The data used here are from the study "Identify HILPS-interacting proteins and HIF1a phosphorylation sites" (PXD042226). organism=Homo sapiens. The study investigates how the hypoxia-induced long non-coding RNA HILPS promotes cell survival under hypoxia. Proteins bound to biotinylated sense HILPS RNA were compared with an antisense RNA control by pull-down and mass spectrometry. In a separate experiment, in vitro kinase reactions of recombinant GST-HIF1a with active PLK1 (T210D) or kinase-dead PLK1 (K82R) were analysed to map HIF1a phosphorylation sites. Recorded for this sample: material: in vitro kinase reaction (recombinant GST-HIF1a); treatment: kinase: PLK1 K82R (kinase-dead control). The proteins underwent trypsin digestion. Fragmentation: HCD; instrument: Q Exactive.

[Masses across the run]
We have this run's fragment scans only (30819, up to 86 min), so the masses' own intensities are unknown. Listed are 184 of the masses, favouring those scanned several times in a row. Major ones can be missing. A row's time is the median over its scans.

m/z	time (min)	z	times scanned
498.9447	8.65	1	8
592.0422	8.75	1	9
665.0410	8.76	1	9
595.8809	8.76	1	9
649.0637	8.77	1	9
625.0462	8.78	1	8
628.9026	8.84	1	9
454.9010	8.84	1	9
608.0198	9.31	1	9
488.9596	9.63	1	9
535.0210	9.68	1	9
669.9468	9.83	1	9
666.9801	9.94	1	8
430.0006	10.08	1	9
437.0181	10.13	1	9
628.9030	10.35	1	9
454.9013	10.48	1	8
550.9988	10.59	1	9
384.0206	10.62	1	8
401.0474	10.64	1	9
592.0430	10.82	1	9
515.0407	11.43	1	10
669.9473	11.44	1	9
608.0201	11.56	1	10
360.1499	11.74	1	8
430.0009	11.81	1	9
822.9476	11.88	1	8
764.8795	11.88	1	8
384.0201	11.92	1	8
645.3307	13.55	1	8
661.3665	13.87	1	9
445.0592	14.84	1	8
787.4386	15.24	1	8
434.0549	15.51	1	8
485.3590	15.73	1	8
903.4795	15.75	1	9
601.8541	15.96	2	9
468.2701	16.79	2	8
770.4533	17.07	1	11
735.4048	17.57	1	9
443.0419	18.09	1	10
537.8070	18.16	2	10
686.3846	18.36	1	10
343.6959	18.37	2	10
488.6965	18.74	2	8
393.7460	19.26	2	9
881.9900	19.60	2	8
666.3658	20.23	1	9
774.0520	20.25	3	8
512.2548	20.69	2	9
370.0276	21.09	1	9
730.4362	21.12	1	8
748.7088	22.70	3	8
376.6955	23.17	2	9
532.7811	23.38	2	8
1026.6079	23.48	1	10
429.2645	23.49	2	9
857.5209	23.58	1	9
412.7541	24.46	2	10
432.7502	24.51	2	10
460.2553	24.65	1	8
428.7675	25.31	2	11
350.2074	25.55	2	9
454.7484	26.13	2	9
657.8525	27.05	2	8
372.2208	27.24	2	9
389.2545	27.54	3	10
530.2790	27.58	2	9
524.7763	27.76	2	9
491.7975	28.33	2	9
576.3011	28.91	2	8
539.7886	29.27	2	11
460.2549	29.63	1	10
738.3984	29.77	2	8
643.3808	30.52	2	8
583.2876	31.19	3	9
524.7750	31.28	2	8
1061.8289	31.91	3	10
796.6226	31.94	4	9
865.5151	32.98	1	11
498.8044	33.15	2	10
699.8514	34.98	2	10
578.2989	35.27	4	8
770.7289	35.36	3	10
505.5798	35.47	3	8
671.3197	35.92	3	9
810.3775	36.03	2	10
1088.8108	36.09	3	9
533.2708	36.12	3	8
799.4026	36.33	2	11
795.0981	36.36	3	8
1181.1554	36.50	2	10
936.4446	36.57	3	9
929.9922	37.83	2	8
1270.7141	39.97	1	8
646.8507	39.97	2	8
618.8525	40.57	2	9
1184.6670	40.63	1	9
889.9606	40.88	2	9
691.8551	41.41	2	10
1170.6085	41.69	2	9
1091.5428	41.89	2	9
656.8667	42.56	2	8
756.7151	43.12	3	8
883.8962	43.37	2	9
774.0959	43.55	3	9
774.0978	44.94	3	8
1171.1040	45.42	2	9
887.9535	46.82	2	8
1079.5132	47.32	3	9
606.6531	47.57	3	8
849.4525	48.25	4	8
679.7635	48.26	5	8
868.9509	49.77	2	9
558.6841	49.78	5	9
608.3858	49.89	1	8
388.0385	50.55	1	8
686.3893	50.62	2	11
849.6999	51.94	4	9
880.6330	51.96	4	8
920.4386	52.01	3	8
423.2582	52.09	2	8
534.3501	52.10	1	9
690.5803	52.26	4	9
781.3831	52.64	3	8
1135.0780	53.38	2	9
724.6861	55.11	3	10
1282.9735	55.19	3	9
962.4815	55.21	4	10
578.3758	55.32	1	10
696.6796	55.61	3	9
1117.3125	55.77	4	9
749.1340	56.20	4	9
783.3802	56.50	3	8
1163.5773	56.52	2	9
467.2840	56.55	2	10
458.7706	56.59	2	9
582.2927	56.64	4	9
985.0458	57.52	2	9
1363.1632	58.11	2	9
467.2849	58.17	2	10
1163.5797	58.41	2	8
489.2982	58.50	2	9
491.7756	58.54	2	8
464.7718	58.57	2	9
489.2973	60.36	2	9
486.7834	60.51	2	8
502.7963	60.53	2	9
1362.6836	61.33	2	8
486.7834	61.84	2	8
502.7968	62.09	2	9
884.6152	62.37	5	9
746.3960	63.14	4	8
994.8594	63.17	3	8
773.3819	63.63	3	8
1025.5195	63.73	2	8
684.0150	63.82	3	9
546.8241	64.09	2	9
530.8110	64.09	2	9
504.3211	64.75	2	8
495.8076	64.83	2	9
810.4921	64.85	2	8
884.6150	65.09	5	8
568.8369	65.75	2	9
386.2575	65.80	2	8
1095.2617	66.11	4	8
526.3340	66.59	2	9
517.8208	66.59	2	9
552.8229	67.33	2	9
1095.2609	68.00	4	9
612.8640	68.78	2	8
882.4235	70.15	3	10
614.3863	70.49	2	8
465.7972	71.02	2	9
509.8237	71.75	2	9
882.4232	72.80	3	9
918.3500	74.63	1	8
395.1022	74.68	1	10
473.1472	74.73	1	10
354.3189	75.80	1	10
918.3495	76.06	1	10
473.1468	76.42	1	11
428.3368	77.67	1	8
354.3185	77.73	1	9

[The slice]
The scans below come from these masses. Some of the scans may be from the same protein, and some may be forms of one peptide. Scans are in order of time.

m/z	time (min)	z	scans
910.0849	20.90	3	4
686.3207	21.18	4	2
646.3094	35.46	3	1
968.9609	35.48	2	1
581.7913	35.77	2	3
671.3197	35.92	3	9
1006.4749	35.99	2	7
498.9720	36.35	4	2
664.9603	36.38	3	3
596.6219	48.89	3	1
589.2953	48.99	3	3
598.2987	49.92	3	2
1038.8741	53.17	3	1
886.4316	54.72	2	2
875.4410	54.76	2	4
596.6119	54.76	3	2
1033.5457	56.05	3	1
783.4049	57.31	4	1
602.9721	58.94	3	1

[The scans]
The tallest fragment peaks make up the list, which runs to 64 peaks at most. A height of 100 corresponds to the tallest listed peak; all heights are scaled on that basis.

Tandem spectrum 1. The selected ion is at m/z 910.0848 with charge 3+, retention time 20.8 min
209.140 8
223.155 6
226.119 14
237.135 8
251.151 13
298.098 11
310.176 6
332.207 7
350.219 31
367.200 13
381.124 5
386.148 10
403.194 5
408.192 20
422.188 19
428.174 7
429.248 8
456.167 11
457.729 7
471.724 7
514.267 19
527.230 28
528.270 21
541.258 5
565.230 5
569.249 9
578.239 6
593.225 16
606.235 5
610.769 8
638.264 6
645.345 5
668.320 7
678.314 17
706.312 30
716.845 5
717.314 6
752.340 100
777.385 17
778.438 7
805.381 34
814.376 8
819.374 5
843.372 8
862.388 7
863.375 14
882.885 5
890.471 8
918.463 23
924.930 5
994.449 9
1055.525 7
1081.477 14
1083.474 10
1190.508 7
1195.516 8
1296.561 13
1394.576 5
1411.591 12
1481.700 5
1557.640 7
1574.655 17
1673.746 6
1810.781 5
Proposed sequence: VLHC[Carbamidomethyl]TGHIHVYDTNSNQPQC[Carbamidomethyl]GYK
Estimated confidence: 99%
Assignments: y_2 at 310.176, y_3 at 367.200, y_4 at 527.230, y_6 at 752.340, y_8 at 994.449, y_9 at 1081.477, y_10 at 1195.516, y_11 at 1296.561, y_12 at 1411.591, y_13 at 1574.655, y_14 at 1673.746, y_15 at 1810.781, b_3 at 350.219, b_6 at 668.320, b_7 at 805.381, b_7^2 at 403.194, b_8 at 918.463, b_9 at 1055.525, b_9^2 at 528.270, b_12^2 at 716.845, b_16^2 at 924.930, y_5-NH3 at 638.264, y_7-NH3 at 863.375, y_12-NH3 at 1394.576, y_13-NH3 at 1557.640, b_3-H2O at 332.207, a_7 at 777.385, a_8 at 890.471, internal-HV-CO at 209.140, internal-LH-CO at 223.155, internal-QP at 226.119, internal-HV at 237.135, internal-LH at 251.151, internal-HC[Carbamidomethyl] at 298.098, internal-C[Carbamidomethyl]GY at 381.124, internal-PQC[Carbamidomethyl] at 386.148, internal-HC[Carbamidomethyl]TG at 456.167, internal-PQC[Carbamidomethyl]GY at 606.235

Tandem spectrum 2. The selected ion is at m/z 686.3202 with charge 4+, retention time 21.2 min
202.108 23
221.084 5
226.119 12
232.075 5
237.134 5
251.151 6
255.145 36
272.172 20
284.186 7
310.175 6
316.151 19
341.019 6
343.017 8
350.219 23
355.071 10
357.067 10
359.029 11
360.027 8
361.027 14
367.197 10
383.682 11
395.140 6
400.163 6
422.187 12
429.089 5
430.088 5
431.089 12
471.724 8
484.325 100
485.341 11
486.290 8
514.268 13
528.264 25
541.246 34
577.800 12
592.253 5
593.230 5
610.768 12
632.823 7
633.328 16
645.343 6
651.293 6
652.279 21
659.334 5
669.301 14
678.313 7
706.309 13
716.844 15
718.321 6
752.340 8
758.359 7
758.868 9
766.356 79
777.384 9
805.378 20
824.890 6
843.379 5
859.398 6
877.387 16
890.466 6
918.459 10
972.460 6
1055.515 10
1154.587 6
Against scan 1, this peptide measures about 14.02 Da heavier. Shared peaks include that scan's b_3, b_7, b_8, b_9, b_9^2, b_12^2, y_2 and y_3. Moved by the same mass: that scan's y_4 to 541.246, y_6 to 766.356.
Proposed sequence: VLHC[Carbamidomethyl]TGHIHVYDTNSNQPQC[Propionamide]GYK
Estimated confidence: 90%
Assignments: y_2 at 310.175, y_3 at 367.197, y_4 at 541.246, y_5 at 669.301, y_6 at 766.356, y_6^2 at 383.682, b_3 at 350.219, b_7 at 805.378, b_8 at 918.459, b_9 at 1055.515, b_9^2 at 528.264, b_10 at 1154.587, b_10^2 at 577.800, b_11^2 at 659.334, b_12^2 at 716.844, y_5-NH3 at 652.279, y_7-NH3 at 877.387, b_13-H2O^2 at 758.359, b_15-NH3^2 at 859.398, a_7 at 777.384, a_8 at 890.466, internal-C[Propionamide]GY at 395.140, internal-PQC[Propionamide] at 400.163, b_13-H2O^2 M+1 at 758.868

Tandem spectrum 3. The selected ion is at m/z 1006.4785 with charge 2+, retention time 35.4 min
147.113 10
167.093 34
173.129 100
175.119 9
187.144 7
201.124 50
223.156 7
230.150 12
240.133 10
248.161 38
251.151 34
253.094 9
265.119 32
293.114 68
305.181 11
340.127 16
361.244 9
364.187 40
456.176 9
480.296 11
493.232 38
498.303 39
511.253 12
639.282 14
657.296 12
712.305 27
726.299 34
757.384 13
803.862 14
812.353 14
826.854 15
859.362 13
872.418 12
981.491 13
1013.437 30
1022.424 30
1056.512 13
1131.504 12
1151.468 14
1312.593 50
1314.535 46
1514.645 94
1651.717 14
Proposed sequence: SIYEYYHALDSD[Carbamidomethyl]HLTK
Estimated confidence: 65%
Could also be: SIYEYYH[Carbamidomethyl]ALDSDHLTK (5%)
Same sequence; the site is what is uncertain.
Assignments (best match): y_1 at 147.113, y_2 at 248.161, y_3 at 361.244, y_4 at 498.303, y_6 at 757.384, y_7 at 872.418, b_2 at 201.124, b_3 at 364.187, b_4 at 493.232, b_12 at 1514.645, b_13 at 1651.717, y_2-H2O at 230.150, y_4-H2O at 480.296, a_2 at 173.129, internal-HL-CO at 223.156, internal-HL at 251.151, internal-YE-CO at 265.119, internal-YE at 293.114, internal-YEY at 456.176

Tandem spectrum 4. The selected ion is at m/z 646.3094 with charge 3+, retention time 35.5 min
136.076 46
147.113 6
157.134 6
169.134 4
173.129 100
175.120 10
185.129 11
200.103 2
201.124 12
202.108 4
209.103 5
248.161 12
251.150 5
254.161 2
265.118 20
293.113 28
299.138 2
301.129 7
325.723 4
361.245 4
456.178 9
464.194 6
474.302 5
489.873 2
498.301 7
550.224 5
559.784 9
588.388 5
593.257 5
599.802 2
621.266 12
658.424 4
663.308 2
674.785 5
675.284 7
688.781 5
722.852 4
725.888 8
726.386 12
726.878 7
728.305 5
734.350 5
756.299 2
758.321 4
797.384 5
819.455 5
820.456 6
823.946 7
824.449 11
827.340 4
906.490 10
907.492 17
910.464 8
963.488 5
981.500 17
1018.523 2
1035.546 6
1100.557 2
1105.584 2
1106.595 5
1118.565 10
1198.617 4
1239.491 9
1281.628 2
Proposed sequence: SIYEYYHALD[Dehydrated]SDHLTK
Estimated confidence: 40%
Could also be: SIYEYYHALDSD[Dehydrated]HLTK (40%); SIYEYYHALDS[Dehydrated]DHLTK (10%)
Same sequence; the site is what is uncertain.
Assignments (best match): y_1 at 147.113, y_2 at 248.161, y_3 at 361.245, y_4 at 498.301, y_7 at 797.384, y_8 at 910.464, y_9 at 981.500, y_10 at 1118.565, y_10^2 at 559.784, y_11 at 1281.628, y_12^2 at 722.852, b_2 at 201.124, y_9-H2O at 963.488, y_10-H2O at 1100.557, a_2 at 173.129, internal-AL-CO at 157.134, internal-AL at 185.129, internal-HA at 209.103, internal-HL at 251.150, internal-YE-CO at 265.118, internal-YE at 293.113, internal-YH at 301.129, internal-YEY at 456.178, internal-YYH at 464.194, immonium Y at 136.076

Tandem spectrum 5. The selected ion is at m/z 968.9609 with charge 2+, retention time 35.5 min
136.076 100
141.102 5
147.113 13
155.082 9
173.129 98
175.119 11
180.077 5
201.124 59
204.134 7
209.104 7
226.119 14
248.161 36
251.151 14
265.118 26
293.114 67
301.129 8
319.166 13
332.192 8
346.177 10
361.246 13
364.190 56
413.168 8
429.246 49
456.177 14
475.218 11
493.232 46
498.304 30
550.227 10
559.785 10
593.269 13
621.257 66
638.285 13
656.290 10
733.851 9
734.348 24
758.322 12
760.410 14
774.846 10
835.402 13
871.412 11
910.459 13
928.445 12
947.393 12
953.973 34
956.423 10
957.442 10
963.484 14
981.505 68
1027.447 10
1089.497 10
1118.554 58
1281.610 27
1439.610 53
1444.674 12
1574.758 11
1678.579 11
Proposed sequence: SIYEYYHALD[Dehydrated]SDHLTK
Estimated confidence: 40%
Could also be: SIYEYYHALDSD[Dehydrated]HLTK (40%); SIYEYYHALDS[Dehydrated]DHLTK (10%)
Same sequence; the site is what is uncertain.
Assignments (best match): y_1 at 147.113, y_2 at 248.161, y_3 at 361.246, y_4 at 498.304, y_8 at 910.459, y_9 at 981.505, y_10 at 1118.554, y_10^2 at 559.785, y_11 at 1281.610, y_12 at 1444.674, b_2 at 201.124, b_3 at 364.190, b_4 at 493.232, b_5 at 656.290, b_7 at 956.423, b_8 at 1027.447, b_12 at 1439.610, y_9-H2O at 963.484, b_3-H2O at 346.177, b_4-H2O at 475.218, b_5-H2O at 638.285, a_2 at 173.129, internal-HA at 209.104, internal-HL at 251.151, internal-YE-CO at 265.118, internal-YE at 293.114, internal-YH at 301.129, internal-LD[Dehydrated]SD at 413.168, internal-YEY at 456.177, immonium Y at 136.076

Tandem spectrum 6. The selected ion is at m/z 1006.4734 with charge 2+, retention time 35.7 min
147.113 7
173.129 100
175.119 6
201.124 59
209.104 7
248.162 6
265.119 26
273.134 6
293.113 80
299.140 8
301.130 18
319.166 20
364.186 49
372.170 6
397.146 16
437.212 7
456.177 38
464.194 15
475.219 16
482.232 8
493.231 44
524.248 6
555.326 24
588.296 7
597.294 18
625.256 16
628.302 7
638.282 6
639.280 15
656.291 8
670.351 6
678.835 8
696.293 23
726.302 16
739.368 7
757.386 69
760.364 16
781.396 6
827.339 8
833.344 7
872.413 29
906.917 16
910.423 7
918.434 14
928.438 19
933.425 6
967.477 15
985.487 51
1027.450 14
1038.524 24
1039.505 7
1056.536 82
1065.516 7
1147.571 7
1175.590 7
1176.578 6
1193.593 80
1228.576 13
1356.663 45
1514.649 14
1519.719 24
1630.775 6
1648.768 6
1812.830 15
Proposed sequence: SIYEYYHALDSDH[Carbamidomethyl]LTK
Estimated confidence: 70%
Assignments: y_1 at 147.113, y_2 at 248.162, y_4 at 555.326, y_5 at 670.351, y_6 at 757.386, y_7 at 872.413, y_8 at 985.487, y_9 at 1056.536, y_10 at 1193.593, y_10^2 at 597.294, y_11 at 1356.663, y_11^2 at 678.835, y_12 at 1519.719, y_12^2 at 760.364, y_13 at 1648.768, b_2 at 201.124, b_3 at 364.186, b_4 at 493.231, b_5 at 656.291, b_8 at 1027.450, b_15^2 at 933.425, y_6-H2O at 739.368, y_8-H2O at 967.477, y_9-H2O at 1038.524, y_9-NH3 at 1039.505, y_10-H2O at 1175.590, y_10-NH3 at 1176.578, y_10-H2O^2 at 588.296, y_13-H2O at 1630.775, b_4-H2O at 475.219, b_5-H2O at 638.282, a_2 at 173.129, a_5 at 628.302, internal-HA at 209.104, internal-YE-CO at 265.119, internal-YH-CO at 273.134, internal-YE at 293.113, internal-YH at 301.130, internal-YHA at 372.170, internal-SDH[Carbamidomethyl] at 397.146, internal-HALD at 437.212, internal-YEY at 456.177, internal-YYH at 464.194, internal-DH[Carbamidomethyl]LT at 524.248

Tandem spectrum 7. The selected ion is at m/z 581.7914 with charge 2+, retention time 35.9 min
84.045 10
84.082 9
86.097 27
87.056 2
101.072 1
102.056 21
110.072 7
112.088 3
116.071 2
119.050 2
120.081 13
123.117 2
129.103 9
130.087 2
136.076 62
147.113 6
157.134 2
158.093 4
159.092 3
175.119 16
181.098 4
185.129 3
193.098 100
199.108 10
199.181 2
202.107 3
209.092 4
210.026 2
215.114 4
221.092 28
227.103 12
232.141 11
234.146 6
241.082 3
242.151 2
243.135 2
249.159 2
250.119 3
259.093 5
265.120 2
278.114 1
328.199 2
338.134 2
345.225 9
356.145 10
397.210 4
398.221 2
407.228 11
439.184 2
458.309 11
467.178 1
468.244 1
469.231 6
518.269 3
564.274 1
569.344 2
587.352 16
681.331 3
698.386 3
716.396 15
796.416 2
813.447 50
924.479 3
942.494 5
Proposed sequence: GYEPEELLGR
Estimated confidence: 99%
Assignments: y_1 at 175.119, y_2 at 232.141, y_3 at 345.225, y_4 at 458.309, y_5 at 587.352, y_6 at 716.396, y_7 at 813.447, y_7^2 at 407.228, y_8 at 942.494, b_2 at 221.092, y_1-NH3 at 158.093, y_2-NH3 at 215.114, y_3-NH3 at 328.199, y_5-H2O at 569.344, y_6-H2O at 698.386, y_7-NH3 at 796.416, y_7-H2O^2 at 398.221, y_8-H2O at 924.479, a_2 at 193.098, internal-EP-CO at 199.108, internal-EP-H2O at 209.092, internal-EP at 227.103, internal-EE-H2O at 241.082, internal-EL at 243.135, internal-EE at 259.093, internal-EPE-H2O at 338.134, internal-EPE at 356.145, internal-PEEL at 469.231, immonium E-H2O at 84.045, immonium L/I at 86.097, immonium E at 102.056, immonium R-NH3 at 112.088, immonium Y at 136.076

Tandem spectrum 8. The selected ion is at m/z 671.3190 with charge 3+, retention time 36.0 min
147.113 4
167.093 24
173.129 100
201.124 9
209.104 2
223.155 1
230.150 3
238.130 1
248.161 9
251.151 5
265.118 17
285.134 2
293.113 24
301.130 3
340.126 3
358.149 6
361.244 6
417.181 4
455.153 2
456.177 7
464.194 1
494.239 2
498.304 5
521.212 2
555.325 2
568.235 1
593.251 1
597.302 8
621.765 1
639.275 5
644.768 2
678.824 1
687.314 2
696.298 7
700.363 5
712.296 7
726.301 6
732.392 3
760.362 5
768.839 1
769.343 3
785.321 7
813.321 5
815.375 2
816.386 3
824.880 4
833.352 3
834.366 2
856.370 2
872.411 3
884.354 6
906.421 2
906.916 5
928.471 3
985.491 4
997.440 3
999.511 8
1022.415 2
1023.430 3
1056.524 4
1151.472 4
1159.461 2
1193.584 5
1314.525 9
Proposed sequence: SIYEYYHALD[Carbamidomethyl]SDHLTK
Estimated confidence: 50%
Could also be: SIYEYYH[Carbamidomethyl]ALDSDHLTK (20%)
Same sequence; the site is what is uncertain.
Assignments (best match): y_1 at 147.113, y_2 at 248.161, y_3 at 361.244, y_4 at 498.304, y_6 at 700.363, y_7 at 872.411, y_8 at 985.491, y_9 at 1056.524, y_10 at 1193.584, y_10^2 at 597.302, y_11^2 at 678.824, y_12^2 at 760.362, y_13^2 at 824.880, y_14^2 at 906.421, b_2 at 201.124, y_2-H2O at 230.150, a_2 at 173.129, internal-HA at 209.104, internal-HL-CO at 223.155, internal-HL at 251.151, internal-YE-CO at 265.118, internal-YE at 293.113, internal-YH at 301.130, internal-SDH at 340.126, internal-YEY at 456.177, internal-YYH at 464.194, internal-HALD[Carbamidomethyl] at 494.239

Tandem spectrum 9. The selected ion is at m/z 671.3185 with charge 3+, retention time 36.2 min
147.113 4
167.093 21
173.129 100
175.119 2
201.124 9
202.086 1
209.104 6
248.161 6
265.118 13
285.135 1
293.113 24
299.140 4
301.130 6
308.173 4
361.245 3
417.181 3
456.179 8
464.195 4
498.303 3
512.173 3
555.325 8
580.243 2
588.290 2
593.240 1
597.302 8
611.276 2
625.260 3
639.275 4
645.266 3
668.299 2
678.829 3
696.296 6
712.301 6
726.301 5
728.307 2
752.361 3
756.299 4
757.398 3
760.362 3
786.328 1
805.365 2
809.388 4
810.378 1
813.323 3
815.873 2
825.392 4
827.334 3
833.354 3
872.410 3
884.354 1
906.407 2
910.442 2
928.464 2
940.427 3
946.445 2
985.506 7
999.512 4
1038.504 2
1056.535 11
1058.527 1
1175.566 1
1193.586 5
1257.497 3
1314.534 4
Proposed sequence: SIYEYYHALDSDH[Carbamidomethyl]LTK
Estimated confidence: 55%
Could also be: SIYEYYHALDSD[Carbamidomethyl]HLTK (15%)
Same sequence; the site is what is uncertain.
Assignments (best match): y_1 at 147.113, y_2 at 248.161, y_3 at 361.245, y_4 at 555.325, y_7 at 872.410, y_8 at 985.506, y_9 at 1056.535, y_10 at 1193.586, y_10^2 at 597.302, y_11^2 at 678.829, y_12^2 at 760.362, y_14^2 at 906.407, b_2 at 201.124, y_10-H2O at 1175.566, y_10-H2O^2 at 588.290, y_13-H2O^2 at 815.873, a_2 at 173.129, internal-HA at 209.104, internal-YE-CO at 265.118, internal-YE at 293.113, internal-YH at 301.130, internal-H[Carbamidomethyl]L at 308.173, internal-YEY at 456.179, internal-YYH at 464.195, internal-DSDH[Carbamidomethyl] at 512.173

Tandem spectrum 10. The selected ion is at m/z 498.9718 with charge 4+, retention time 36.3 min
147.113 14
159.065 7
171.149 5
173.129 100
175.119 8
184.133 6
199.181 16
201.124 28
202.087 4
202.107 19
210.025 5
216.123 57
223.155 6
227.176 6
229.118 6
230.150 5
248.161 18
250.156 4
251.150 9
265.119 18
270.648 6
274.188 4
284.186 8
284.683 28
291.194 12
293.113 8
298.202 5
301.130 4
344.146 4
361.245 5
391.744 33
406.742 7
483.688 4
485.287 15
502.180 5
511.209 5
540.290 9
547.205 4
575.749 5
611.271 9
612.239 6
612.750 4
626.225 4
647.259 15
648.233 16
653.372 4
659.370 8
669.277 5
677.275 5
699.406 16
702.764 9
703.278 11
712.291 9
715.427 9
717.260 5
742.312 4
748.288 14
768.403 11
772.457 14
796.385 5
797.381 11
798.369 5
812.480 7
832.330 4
Proposed sequence: SIYEYYHALDSDHLTK with a calcium ion in place of two protons (+37.947 Da) (unlocalised)
Estimated confidence: 40%
Assignments: y_1 at 147.113, y_2 at 248.161, y_3 at 361.245, b_2 at 201.124, b_10^2 at 647.259, b_12^2 at 748.288, y_2-H2O at 230.150, y_12-NH3^2 at 742.312, a_2 at 173.129

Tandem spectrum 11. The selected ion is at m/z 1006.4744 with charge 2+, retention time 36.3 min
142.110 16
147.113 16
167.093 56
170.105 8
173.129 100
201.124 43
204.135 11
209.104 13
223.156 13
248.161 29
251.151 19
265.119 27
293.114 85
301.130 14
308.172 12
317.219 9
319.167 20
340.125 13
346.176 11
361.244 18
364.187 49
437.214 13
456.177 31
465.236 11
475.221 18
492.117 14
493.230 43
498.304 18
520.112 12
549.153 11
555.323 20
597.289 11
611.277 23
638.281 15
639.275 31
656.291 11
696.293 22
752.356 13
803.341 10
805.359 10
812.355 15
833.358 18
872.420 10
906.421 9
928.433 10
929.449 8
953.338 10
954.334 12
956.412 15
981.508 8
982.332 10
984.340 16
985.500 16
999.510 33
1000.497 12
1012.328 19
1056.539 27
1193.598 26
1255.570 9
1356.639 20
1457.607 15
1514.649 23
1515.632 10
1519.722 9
Proposed sequence: SIYEYYHALDSD[Carbamidomethyl]HLTK
Estimated confidence: 45%
Could also be: SIYEYYHALDSDH[Carbamidomethyl]LTK (20%)
Same sequence; the site is what is uncertain.
Assignments (best match): y_1 at 147.113, y_2 at 248.161, y_3 at 361.244, y_4 at 498.304, y_7 at 872.420, y_8 at 985.500, y_9 at 1056.539, y_10 at 1193.598, y_10^2 at 597.289, y_11 at 1356.639, y_12 at 1519.722, y_14^2 at 906.421, b_2 at 201.124, b_3 at 364.187, b_4 at 493.230, b_5 at 656.291, b_7 at 956.412, b_10 at 1255.570, b_12 at 1514.649, b_3-H2O at 346.176, b_4-H2O at 475.221, b_5-H2O at 638.281, a_2 at 173.129, a_4 at 465.236, internal-HA at 209.104, internal-HL-CO at 223.156, internal-HL at 251.151, internal-YE-CO at 265.119, internal-YE at 293.114, internal-YH at 301.130, internal-HALD at 437.214, internal-YEY at 456.177

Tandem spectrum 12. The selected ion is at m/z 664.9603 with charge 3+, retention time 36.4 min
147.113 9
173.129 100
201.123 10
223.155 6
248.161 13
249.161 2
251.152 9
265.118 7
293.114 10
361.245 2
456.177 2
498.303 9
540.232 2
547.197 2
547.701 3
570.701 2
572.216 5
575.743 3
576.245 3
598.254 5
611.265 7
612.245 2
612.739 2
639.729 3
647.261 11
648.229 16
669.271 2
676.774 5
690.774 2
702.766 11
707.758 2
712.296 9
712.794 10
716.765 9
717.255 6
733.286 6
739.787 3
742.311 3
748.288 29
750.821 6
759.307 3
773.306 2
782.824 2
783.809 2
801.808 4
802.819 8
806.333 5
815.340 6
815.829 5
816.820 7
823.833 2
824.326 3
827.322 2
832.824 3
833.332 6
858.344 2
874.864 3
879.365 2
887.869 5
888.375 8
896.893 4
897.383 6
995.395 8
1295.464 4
Proposed sequence: SIYEYYHALDSDHLTK with a calcium ion in place of two protons (+37.947 Da); the site is not settled
Estimated confidence: 90%
Assignments: y_1 at 147.113, y_2 at 248.161, y_3 at 361.245, y_4 at 498.303, y_12^2 at 750.821, y_13^2 at 815.340, y_14^3 at 598.254, b_2 at 201.123, b_10^2 at 647.261, b_11^2 at 690.774, b_12^2 at 748.288, b_13^2 at 816.820, y_12-NH3^2 at 742.311, y_13-H2O^2 at 806.333, y_14-H2O^2 at 887.869, y_14-NH3^2 at 888.375, a_2 at 173.129, internal-HL-CO at 223.155, internal-HL at 251.152, internal-YE-CO at 265.118, internal-YE at 293.114, internal-YEY at 456.177

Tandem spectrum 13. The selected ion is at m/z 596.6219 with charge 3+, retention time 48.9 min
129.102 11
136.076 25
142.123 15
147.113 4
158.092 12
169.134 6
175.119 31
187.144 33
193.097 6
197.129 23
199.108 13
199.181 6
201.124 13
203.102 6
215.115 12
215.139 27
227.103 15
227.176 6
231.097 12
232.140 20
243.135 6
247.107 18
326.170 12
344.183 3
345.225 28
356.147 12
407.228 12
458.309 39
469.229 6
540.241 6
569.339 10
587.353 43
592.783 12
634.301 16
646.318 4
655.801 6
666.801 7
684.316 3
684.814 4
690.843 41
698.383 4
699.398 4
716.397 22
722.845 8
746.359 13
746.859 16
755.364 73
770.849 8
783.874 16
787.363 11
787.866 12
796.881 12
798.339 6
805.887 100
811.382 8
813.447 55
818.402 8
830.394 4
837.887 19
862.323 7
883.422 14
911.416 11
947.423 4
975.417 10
Compared with scan 7, this peptide measures about 625.28 Da heavier. The peaks in common include that scan's y_1, y_2, y_3, y_4, y_5, y_6, y_7 and y_7^2.
Proposed sequence: ITELM[Oxidation]GYEPEELLGR + a sodium ion in place of a proton (+21.982 Da) (site open)
Estimated confidence: 90%
Assignments: y_1 at 175.119, y_2 at 232.140, y_3 at 345.225, y_4 at 458.309, y_5 at 587.353, y_6 at 716.397, y_7 at 813.447, y_7^2 at 407.228, y_10^2 at 592.783, y_12^2 at 722.845, y_13^2 at 787.363, y_14^2 at 837.887, b_2 at 215.139, b_3 at 344.183, b_8 at 975.417, y_1-NH3 at 158.092, y_2-NH3 at 215.115, y_5-H2O at 569.339, y_6-H2O at 698.383, y_12-CH4SO^2 at 690.843, y_13-CH4SO^2 at 755.364, y_14-CH4SO^2 at 805.887, b_2-H2O at 197.129, b_3-H2O at 326.170, b_8-CH4SO at 911.416, a_2 at 187.144, a_8 at 947.423, internal-PE-CO at 199.108, internal-LL-CO at 199.181, internal-TE-CO at 203.102, internal-PE at 227.103, internal-LL at 227.176, internal-TE at 231.097, internal-EL at 243.135, internal-PEE at 356.147, internal-PEEL at 469.229, immonium Y at 136.076, y_13^2 M+1 at 787.866

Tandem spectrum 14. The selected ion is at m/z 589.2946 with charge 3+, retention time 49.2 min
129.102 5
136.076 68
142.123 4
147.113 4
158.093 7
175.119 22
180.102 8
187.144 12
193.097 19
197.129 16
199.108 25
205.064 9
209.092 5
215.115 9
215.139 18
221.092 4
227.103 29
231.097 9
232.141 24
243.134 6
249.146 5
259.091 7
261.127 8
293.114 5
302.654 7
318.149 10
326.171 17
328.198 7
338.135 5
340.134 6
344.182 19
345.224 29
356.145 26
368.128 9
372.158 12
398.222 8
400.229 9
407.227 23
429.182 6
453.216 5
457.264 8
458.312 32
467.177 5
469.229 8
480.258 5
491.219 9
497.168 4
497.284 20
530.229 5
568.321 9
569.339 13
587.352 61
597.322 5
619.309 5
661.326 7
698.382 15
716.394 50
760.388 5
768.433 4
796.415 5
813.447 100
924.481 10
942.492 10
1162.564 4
Compared with scan 13, the neutral mass is about 21.98 Da lighter. Shared peaks include scan 13's y_1, y_2, y_3, y_4, y_5, y_6, y_7 and y_7^2.
Proposed sequence: ITELM[Oxidation]GYEPEELLGR
Estimated confidence: 99%
Assignments: y_1 at 175.119, y_2 at 232.141, y_3 at 345.224, y_4 at 458.312, y_5 at 587.352, y_6 at 716.394, y_7 at 813.447, y_7^2 at 407.227, y_8 at 942.492, y_10 at 1162.564, b_2 at 215.139, b_3 at 344.182, b_4 at 457.264, b_6 at 661.326, y_1-NH3 at 158.093, y_2-NH3 at 215.115, y_3-NH3 at 328.198, y_5-H2O at 569.339, y_6-H2O at 698.382, y_7-NH3 at 796.415, y_7-H2O^2 at 398.222, y_8-H2O at 924.481, b_2-H2O at 197.129, b_3-H2O at 326.171, b_6-CH4SO at 597.322, b_7-CH4SO at 760.388, a_2 at 187.144, internal-GY-CO at 193.097, internal-EP-CO at 199.108, internal-M[Oxidation]G at 205.064, internal-EP-H2O at 209.092, internal-GY at 221.092, internal-EP at 227.103, internal-TE at 231.097, internal-EL at 243.134, internal-EE at 259.091, internal-LM[Oxidation] at 261.127, internal-YE at 293.114, internal-LM[Oxidation]G at 318.149, internal-EPE-H2O at 338.135, internal-EPE at 356.145, internal-M[Oxidation]GY at 368.128, internal-PEEL at 469.229, internal-TELM[Oxidation] at 491.219, internal-M[Oxidation]GYE at 497.168, immonium Y at 136.076

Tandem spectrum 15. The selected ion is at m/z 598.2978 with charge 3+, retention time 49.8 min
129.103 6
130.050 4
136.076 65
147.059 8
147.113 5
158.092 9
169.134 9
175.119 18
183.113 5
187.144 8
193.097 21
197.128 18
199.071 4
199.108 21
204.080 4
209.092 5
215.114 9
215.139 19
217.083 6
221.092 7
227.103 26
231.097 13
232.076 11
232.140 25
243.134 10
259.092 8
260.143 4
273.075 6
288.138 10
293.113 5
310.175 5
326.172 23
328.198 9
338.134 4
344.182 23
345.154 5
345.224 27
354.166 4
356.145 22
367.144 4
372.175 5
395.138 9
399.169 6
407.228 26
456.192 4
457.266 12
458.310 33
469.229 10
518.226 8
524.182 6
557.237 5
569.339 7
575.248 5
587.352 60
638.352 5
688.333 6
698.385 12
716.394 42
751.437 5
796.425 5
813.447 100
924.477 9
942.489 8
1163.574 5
Proposed sequence: not identified

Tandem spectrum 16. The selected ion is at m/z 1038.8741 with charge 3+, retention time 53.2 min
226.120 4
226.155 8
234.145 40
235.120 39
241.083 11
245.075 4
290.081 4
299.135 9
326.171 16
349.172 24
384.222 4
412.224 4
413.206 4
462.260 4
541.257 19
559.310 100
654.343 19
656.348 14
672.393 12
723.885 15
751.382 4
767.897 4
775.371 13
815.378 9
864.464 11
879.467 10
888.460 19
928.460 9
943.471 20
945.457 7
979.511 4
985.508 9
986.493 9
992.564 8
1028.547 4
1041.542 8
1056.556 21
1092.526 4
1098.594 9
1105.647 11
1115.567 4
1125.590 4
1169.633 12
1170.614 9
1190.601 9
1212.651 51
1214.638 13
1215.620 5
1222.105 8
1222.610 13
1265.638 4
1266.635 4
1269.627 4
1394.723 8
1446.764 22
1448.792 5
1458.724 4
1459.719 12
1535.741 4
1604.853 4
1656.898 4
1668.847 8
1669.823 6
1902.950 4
Proposed sequence: KPPM[Oxidation]TC[Carbamidomethyl]LVLIC[Carbamidomethyl]EPIPHPSNIEIPLDSK
Estimated confidence: 99%
Assignments: y_2 at 234.145, y_3 at 349.172, y_4 at 462.260, y_5 at 559.310, y_6 at 672.393, y_9 at 1028.547, y_11 at 1212.651, y_13 at 1446.764, y_13^2 at 723.885, y_15 at 1656.898, b_2 at 226.155, b_8 at 943.471, b_9 at 1056.556, b_10 at 1169.633, b_12 at 1458.724, b_14 at 1668.847, b_16 at 1902.950, b_21^2 at 1222.105, b_9-CH4SO at 992.564, b_10-CH4SO at 1105.647, b_12-CH4SO at 1394.723, b_14-CH4SO at 1604.853, b_19-NH3^2 at 1092.526, internal-PH at 235.120, internal-C[Carbamidomethyl]E at 290.081, internal-PSN at 299.135, internal-PLD at 326.171, internal-PLDS at 413.206, internal-PSNIEI at 654.343, b_21^2 M+1 at 1222.610

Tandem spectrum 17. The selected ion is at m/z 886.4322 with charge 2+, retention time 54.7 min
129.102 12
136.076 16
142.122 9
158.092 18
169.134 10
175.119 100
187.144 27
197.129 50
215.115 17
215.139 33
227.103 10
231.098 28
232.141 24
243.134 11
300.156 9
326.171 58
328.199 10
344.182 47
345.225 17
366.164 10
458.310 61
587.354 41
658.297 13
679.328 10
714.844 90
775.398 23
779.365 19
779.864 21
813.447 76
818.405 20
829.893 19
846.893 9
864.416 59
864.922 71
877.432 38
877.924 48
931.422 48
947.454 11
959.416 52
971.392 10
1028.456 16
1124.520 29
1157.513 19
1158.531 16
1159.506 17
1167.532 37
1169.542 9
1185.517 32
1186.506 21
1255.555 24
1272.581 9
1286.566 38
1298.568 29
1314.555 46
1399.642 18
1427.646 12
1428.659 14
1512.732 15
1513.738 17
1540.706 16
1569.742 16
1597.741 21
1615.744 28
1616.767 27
Against scan 13, this peptide measures about 15.99 Da lighter. The peaks in common include that scan's b_2, b_3, y_1, y_2, y_3, y_4, y_5 and y_7. Shifted by that mass, divided by the ion's charge: that scan's b_8 to 959.416, y_12^2 to 714.844, y_13^2 to 779.365, y_14^2 to 829.893.
Proposed sequence: ITELMGYEPEELLGR plus a sodium ion in place of a proton (+21.982 Da), site not determined
Estimated confidence: 90%
Assignments: y_1 at 175.119, y_2 at 232.141, y_3 at 345.225, y_4 at 458.310, y_5 at 587.354, y_7 at 813.447, y_11^2 at 658.297, y_12^2 at 714.844, y_13^2 at 779.365, y_14^2 at 829.893, b_2 at 215.139, b_3 at 344.182, b_8 at 959.416, b_10 at 1185.517, b_11 at 1314.555, b_12 at 1427.646, b_14 at 1597.741, y_1-NH3 at 158.092, y_2-NH3 at 215.115, y_3-NH3 at 328.199, y_8-NH3 at 947.454, y_10-NH3 at 1167.532, y_11-NH3 at 1298.568, b_2-H2O at 197.129, b_3-H2O at 326.171, a_2 at 187.144, a_8 at 931.422, a_10 at 1157.513, a_11 at 1286.566, a_12 at 1399.642, a_14 at 1569.742, parent-H2O^2 at 877.432, parent-NH3^2 at 877.924, internal-PE at 227.103, internal-TE at 231.098, internal-EL at 243.134, immonium Y at 136.076, y_13^2 M+1 at 779.864, b_12 M+1 at 1428.659

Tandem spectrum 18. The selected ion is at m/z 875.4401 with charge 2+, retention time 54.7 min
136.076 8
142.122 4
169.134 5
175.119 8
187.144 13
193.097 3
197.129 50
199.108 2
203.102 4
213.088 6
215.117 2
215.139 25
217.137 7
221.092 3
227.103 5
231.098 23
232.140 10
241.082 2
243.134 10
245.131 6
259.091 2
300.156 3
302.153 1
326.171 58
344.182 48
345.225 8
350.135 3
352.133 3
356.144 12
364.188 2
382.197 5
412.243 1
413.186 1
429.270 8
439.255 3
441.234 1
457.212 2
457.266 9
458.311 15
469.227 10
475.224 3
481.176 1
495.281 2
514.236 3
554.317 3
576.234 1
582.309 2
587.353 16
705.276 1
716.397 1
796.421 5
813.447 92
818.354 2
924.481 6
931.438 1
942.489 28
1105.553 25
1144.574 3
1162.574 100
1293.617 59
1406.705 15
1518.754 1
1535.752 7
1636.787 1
Compared with scan 14, the neutral mass is about 16.00 Da lighter. Recurring here: that scan's y_2, y_3, y_4, y_5, y_6, y_7, y_8 and y_10.
Proposed sequence: ITELMGYEPEELLGR
Estimated confidence: 99%
Assignments: y_1 at 175.119, y_2 at 232.140, y_3 at 345.225, y_4 at 458.311, y_5 at 587.353, y_6 at 716.397, y_7 at 813.447, y_8 at 942.489, y_9 at 1105.553, y_10 at 1162.574, y_11 at 1293.617, y_12 at 1406.705, y_13 at 1535.752, y_14 at 1636.787, b_2 at 215.139, b_3 at 344.182, b_4 at 457.266, b_13 at 1518.754, y_2-NH3 at 215.117, y_7-NH3 at 796.421, y_8-H2O at 924.481, y_10-H2O at 1144.574, b_2-H2O at 197.129, b_3-H2O at 326.171, b_4-H2O at 439.255, a_2 at 187.144, a_4 at 429.270, internal-GY-CO at 193.097, internal-EP-CO at 199.108, internal-TE-CO at 203.102, internal-TE-H2O at 213.088, internal-LM-CO at 217.137, internal-GY at 221.092, internal-EP at 227.103, internal-TE at 231.098, internal-EE-H2O at 241.082, internal-EL at 243.134, internal-LM at 245.131, internal-EE at 259.091, internal-LMG at 302.153, internal-GYE at 350.135, internal-MGY at 352.133, internal-EPE at 356.144, internal-PEEL at 469.227, internal-TELM at 475.224, internal-MGYE at 481.176, immonium Y at 136.076

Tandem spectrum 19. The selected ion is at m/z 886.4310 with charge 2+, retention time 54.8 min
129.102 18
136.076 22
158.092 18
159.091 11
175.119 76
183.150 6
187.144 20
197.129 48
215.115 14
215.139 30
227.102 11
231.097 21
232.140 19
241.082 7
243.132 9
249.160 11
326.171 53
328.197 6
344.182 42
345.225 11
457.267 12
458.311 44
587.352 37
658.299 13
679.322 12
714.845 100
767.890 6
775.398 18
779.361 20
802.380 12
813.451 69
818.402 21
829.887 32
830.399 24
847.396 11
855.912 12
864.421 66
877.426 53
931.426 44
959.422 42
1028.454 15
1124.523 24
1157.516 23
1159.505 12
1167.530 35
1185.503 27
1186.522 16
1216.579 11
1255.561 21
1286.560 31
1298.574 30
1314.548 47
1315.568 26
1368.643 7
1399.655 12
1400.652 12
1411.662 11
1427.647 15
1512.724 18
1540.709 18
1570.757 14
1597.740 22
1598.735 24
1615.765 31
Same precursor as scan 17 and at about the same time. The peaks in common include that scan's y_3, y_4, y_5, y_7, y_11^2, y_12^2, y_13^2 and y_14^2.
Proposed sequence: ITELMGYEPEELLGR, carrying a sodium ion in place of a proton (+21.982 Da) at an undetermined site
Estimated confidence: 90%
Assignments: y_1 at 175.119, y_2 at 232.140, y_3 at 345.225, y_4 at 458.311, y_5 at 587.352, y_7 at 813.451, y_11^2 at 658.299, y_12^2 at 714.845, y_13^2 at 779.361, y_14^2 at 829.887, b_2 at 215.139, b_3 at 344.182, b_4 at 457.267, b_8 at 959.422, b_10 at 1185.503, b_11 at 1314.548, b_12 at 1427.647, b_13 at 1540.709, b_14 at 1597.740, y_1-NH3 at 158.092, y_2-NH3 at 215.115, y_3-NH3 at 328.197, y_10-NH3 at 1167.530, y_11-NH3 at 1298.574, y_12-NH3 at 1411.662, b_2-H2O at 197.129, b_3-H2O at 326.171, a_2 at 187.144, a_8 at 931.426, a_10 at 1157.516, a_11 at 1286.560, a_13 at 1512.724, parent-H2O^2 at 877.426, internal-PE at 227.102, internal-TE at 231.097, internal-EL at 243.132, immonium Y at 136.076, b_14 M+1 at 1598.735

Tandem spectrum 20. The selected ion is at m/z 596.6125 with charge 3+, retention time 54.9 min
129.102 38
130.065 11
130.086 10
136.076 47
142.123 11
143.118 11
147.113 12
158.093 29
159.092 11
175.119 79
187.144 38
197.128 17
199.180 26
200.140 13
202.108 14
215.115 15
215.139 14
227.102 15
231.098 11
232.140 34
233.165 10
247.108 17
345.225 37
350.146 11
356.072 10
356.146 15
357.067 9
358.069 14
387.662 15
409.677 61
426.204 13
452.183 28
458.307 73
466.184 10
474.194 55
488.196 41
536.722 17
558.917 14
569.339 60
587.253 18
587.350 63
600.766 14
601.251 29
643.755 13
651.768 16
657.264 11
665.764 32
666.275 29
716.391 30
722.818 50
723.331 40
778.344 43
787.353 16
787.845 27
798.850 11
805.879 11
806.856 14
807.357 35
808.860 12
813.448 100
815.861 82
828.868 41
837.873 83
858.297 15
Against scan 18, this peptide measures about 37.95 Da heavier. The peaks in common include that scan's b_2, y_1, y_2, y_3, y_4, y_5, y_6 and y_7.
Proposed sequence: ITELMGYEPEELLGR with a calcium ion in place of two protons (+37.947 Da); the site is not settled
Estimated confidence: 90%
Assignments: y_1 at 175.119, y_2 at 232.140, y_3 at 345.225, y_4 at 458.307, y_5 at 587.350, y_6 at 716.391, y_7 at 813.448, y_10^2 at 600.766, y_11^2 at 666.275, y_12^2 at 722.818, y_13^2 at 787.353, y_14^2 at 837.873, y_14^3 at 558.917, b_2 at 215.139, y_1-NH3 at 158.093, y_2-NH3 at 215.115, y_5-H2O at 569.339, y_13-H2O^2 at 778.344, y_14-H2O^2 at 828.868, b_2-H2O at 197.128, a_2 at 187.144, internal-PE at 227.102, internal-TE at 231.098, internal-PEE at 356.146, immonium Y at 136.076

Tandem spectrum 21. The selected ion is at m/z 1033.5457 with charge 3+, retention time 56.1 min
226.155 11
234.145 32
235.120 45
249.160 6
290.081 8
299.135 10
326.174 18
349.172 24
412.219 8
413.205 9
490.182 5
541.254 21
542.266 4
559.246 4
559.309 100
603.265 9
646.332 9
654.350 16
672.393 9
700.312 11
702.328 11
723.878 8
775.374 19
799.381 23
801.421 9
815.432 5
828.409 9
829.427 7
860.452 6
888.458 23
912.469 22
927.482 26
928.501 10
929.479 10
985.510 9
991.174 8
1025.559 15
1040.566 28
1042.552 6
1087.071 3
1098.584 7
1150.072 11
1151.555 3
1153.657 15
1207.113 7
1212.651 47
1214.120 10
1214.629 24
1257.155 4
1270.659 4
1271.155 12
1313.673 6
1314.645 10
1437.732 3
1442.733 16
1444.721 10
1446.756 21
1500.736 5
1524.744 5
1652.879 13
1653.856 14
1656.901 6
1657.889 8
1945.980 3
Against scan 16, the neutral mass is about 15.99 Da lighter. Recurring here: that scan's y_2, y_3, y_5, y_6, y_11, y_13, y_13^2 and y_15. Moved by the same mass: that scan's b_8 to 927.482, b_9 to 1040.566, b_10 to 1153.657, b_12 to 1442.733, b_14 to 1652.879.
Proposed sequence: KPPMTC[Carbamidomethyl]LVLIC[Carbamidomethyl]EPIPHPSNIEIPLDSK
Estimated confidence: 99%
Assignments: y_2 at 234.145, y_3 at 349.172, y_5 at 559.309, y_6 at 672.393, y_11 at 1212.651, y_13 at 1446.756, y_13^2 at 723.878, y_15 at 1656.901, y_17 at 1945.980, b_2 at 226.155, b_7 at 828.409, b_8 at 927.482, b_9 at 1040.566, b_10 at 1153.657, b_11 at 1313.673, b_12 at 1442.733, b_14 at 1652.879, b_21^2 at 1214.120, b_22^2 at 1270.659, y_10-NH3 at 1098.584, internal-PH at 235.120, internal-C[Carbamidomethyl]E at 290.081, internal-PSN at 299.135, internal-PLD at 326.174, internal-PSNI at 412.219, internal-PLDS at 413.205, internal-PMTC[Carbamidomethyl] at 490.182, internal-PMTC[Carbamidomethyl]L at 603.265, internal-PHPSNI at 646.332, internal-PSNIEI at 654.350, internal-PMTC[Carbamidomethyl]LV at 702.328, b_21^2 M+1 at 1214.629

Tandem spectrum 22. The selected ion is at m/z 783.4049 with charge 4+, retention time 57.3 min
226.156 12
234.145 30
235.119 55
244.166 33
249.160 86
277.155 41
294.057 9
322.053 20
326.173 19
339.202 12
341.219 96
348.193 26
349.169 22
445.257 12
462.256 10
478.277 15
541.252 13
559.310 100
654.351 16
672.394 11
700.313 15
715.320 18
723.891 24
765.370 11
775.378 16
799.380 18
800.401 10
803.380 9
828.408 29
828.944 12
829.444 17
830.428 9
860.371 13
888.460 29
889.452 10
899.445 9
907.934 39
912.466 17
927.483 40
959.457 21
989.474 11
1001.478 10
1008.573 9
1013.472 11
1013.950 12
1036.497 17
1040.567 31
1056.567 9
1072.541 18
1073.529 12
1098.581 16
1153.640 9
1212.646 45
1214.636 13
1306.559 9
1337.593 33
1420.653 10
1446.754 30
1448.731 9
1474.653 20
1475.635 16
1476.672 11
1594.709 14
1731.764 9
Proposed sequence: KPPMTC[Carbamidomethyl]LVLIC[Carbamidomethyl]EP[Oxidation]IPH[Oxidation]PSNIEIPLDSK
Estimated confidence: 15%
Could also be: KPPMTC[Carbamidomethyl]LVLIC[Carbamidomethyl]EPIP[Oxidation]H[Oxidation]PSNIEIPLDSK (15%); KPPMTC[Carbamidomethyl]LVLIC[Carbamidomethyl]EP[Oxidation]IP[Oxidation]HPSNIEIPLDSK (5%)
Same sequence; the site is what is uncertain.
Assignments (best match): y_2 at 234.145, y_3 at 349.169, y_4 at 462.256, y_5 at 559.310, y_6 at 672.394, y_11 at 1212.646, y_17^2 at 989.474, b_2 at 226.156, b_6 at 715.320, b_7 at 828.408, b_8 at 927.483, b_9 at 1040.567, b_10 at 1153.640, y_10-NH3 at 1098.581, internal-PLD at 326.173, internal-PPMTC[Carbamidomethyl]L at 700.313

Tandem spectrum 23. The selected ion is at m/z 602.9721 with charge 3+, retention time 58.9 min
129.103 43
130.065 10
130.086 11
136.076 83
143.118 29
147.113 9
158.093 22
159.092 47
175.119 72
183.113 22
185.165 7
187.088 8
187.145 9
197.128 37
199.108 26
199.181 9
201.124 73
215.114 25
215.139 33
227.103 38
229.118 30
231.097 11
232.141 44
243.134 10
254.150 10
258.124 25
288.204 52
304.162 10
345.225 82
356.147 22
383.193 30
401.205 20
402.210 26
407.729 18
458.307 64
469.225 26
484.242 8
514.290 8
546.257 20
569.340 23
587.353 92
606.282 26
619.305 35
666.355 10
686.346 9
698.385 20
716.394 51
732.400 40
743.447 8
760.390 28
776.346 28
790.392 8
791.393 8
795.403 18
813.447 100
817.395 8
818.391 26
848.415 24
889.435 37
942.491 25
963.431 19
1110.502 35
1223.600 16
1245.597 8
Compared with scan 18, the neutral mass is about 57.03 Da heavier. The peaks in common include scan 18's y_1, y_2, y_3, y_4, y_5, y_6, y_7 and y_8. Shifted by that mass: that scan's b_3 to 401.205, b_4 to 514.290.
Proposed sequence: ITE[Carbamidomethyl]LMGYEPEELLGR
Estimated confidence: 60%
Could also be: [Carbamidomethyl]-ITELMGYEPEELLGR (10%)
Same sequence; the site is what is uncertain.
Assignments (best match): y_1 at 175.119, y_2 at 232.141, y_3 at 345.225, y_4 at 458.307, y_5 at 587.353, y_6 at 716.394, y_7 at 813.447, y_8 at 942.491, b_2 at 215.139, b_3 at 401.205, b_4 at 514.290, y_1-NH3 at 158.093, y_2-NH3 at 215.114, y_5-H2O at 569.340, y_6-H2O at 698.385, b_2-H2O at 197.128, b_3-H2O at 383.193, a_2 at 187.145, internal-EP-CO at 199.108, internal-EP at 227.103, internal-EL at 243.134, internal-EPE at 356.147, immonium Y at 136.076

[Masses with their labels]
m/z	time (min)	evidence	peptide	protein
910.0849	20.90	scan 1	VLHC[Carbamidomethyl]TGHIHVYDTNSNQPQC[Carbamidomethyl]GYK	HIF1A
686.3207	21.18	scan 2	VLHC[Carbamidomethyl]TGHIHVYDTNSNQPQC[Propionamide]GYK	HIF1A
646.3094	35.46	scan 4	SIYEYYHALD[Dehydrated]SDHLTK (site uncertain)	HIF1A
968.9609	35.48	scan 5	SIYEYYHALD[Dehydrated]SDHLTK (site uncertain)	HIF1A
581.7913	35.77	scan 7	GYEPEELLGR	HIF1A
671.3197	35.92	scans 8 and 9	SIYEYYHALDSDH[Carbamidomethyl]LTK (uncertain)	HIF1A, if the peptide is right
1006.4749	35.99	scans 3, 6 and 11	SIYEYYHALDSDH[Carbamidomethyl]LTK (uncertain)	HIF1A, if the peptide is right
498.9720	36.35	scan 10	SIYEYYHALDSDHLTK and a calcium ion in place of two protons (+37.947 Da), position not fixed by the fragments (only a guess)	HIF1A, if the peptide is right
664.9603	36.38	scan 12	SIYEYYHALDSDHLTK, carrying a calcium ion in place of two protons (+37.947 Da) at an undetermined site	HIF1A
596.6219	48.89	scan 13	ITELM[Oxidation]GYEPEELLGR plus a sodium ion in place of a proton (+21.982 Da), site not determined	HIF1A
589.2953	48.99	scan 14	ITELM[Oxidation]GYEPEELLGR	HIF1A
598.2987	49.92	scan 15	unlabelled	-
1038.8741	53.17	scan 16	KPPM[Oxidation]TC[Carbamidomethyl]LVLIC[Carbamidomethyl]EPIPHPSNIEIPLDSK	HIF1A
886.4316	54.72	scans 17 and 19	ITELMGYEPEELLGR + a sodium ion in place of a proton (+21.982 Da) (site open)	HIF1A
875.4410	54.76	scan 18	ITELMGYEPEELLGR	HIF1A
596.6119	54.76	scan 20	ITELMGYEPEELLGR and a calcium ion in place of two protons (+37.947 Da), position not fixed by the fragments	HIF1A
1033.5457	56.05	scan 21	KPPMTC[Carbamidomethyl]LVLIC[Carbamidomethyl]EPIPHPSNIEIPLDSK	HIF1A
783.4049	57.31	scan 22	KPPMTC[Carbamidomethyl]LVLIC[Carbamidomethyl]EP[Oxidation]IPH[Oxidation]PSNIEIPLDSK (only a guess)	HIF1A, if the peptide is right
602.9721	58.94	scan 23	ITE[Carbamidomethyl]LMGYEPEELLGR (uncertain)	HIF1A, if the peptide is right

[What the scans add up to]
- Scans 1, 2, 4, 5, 7, 12, 13, 14, 16, 17, 18, 19, 20 and 21: 5 peptides of Hypoxia-inducible factor 1-alpha (HIF1A, Q16665). These scans cover residues 191-240 and 259-289 of its 826 residues. Scans 3, 6, 8, 9, 10, 11, 22 and 23 may belong here too.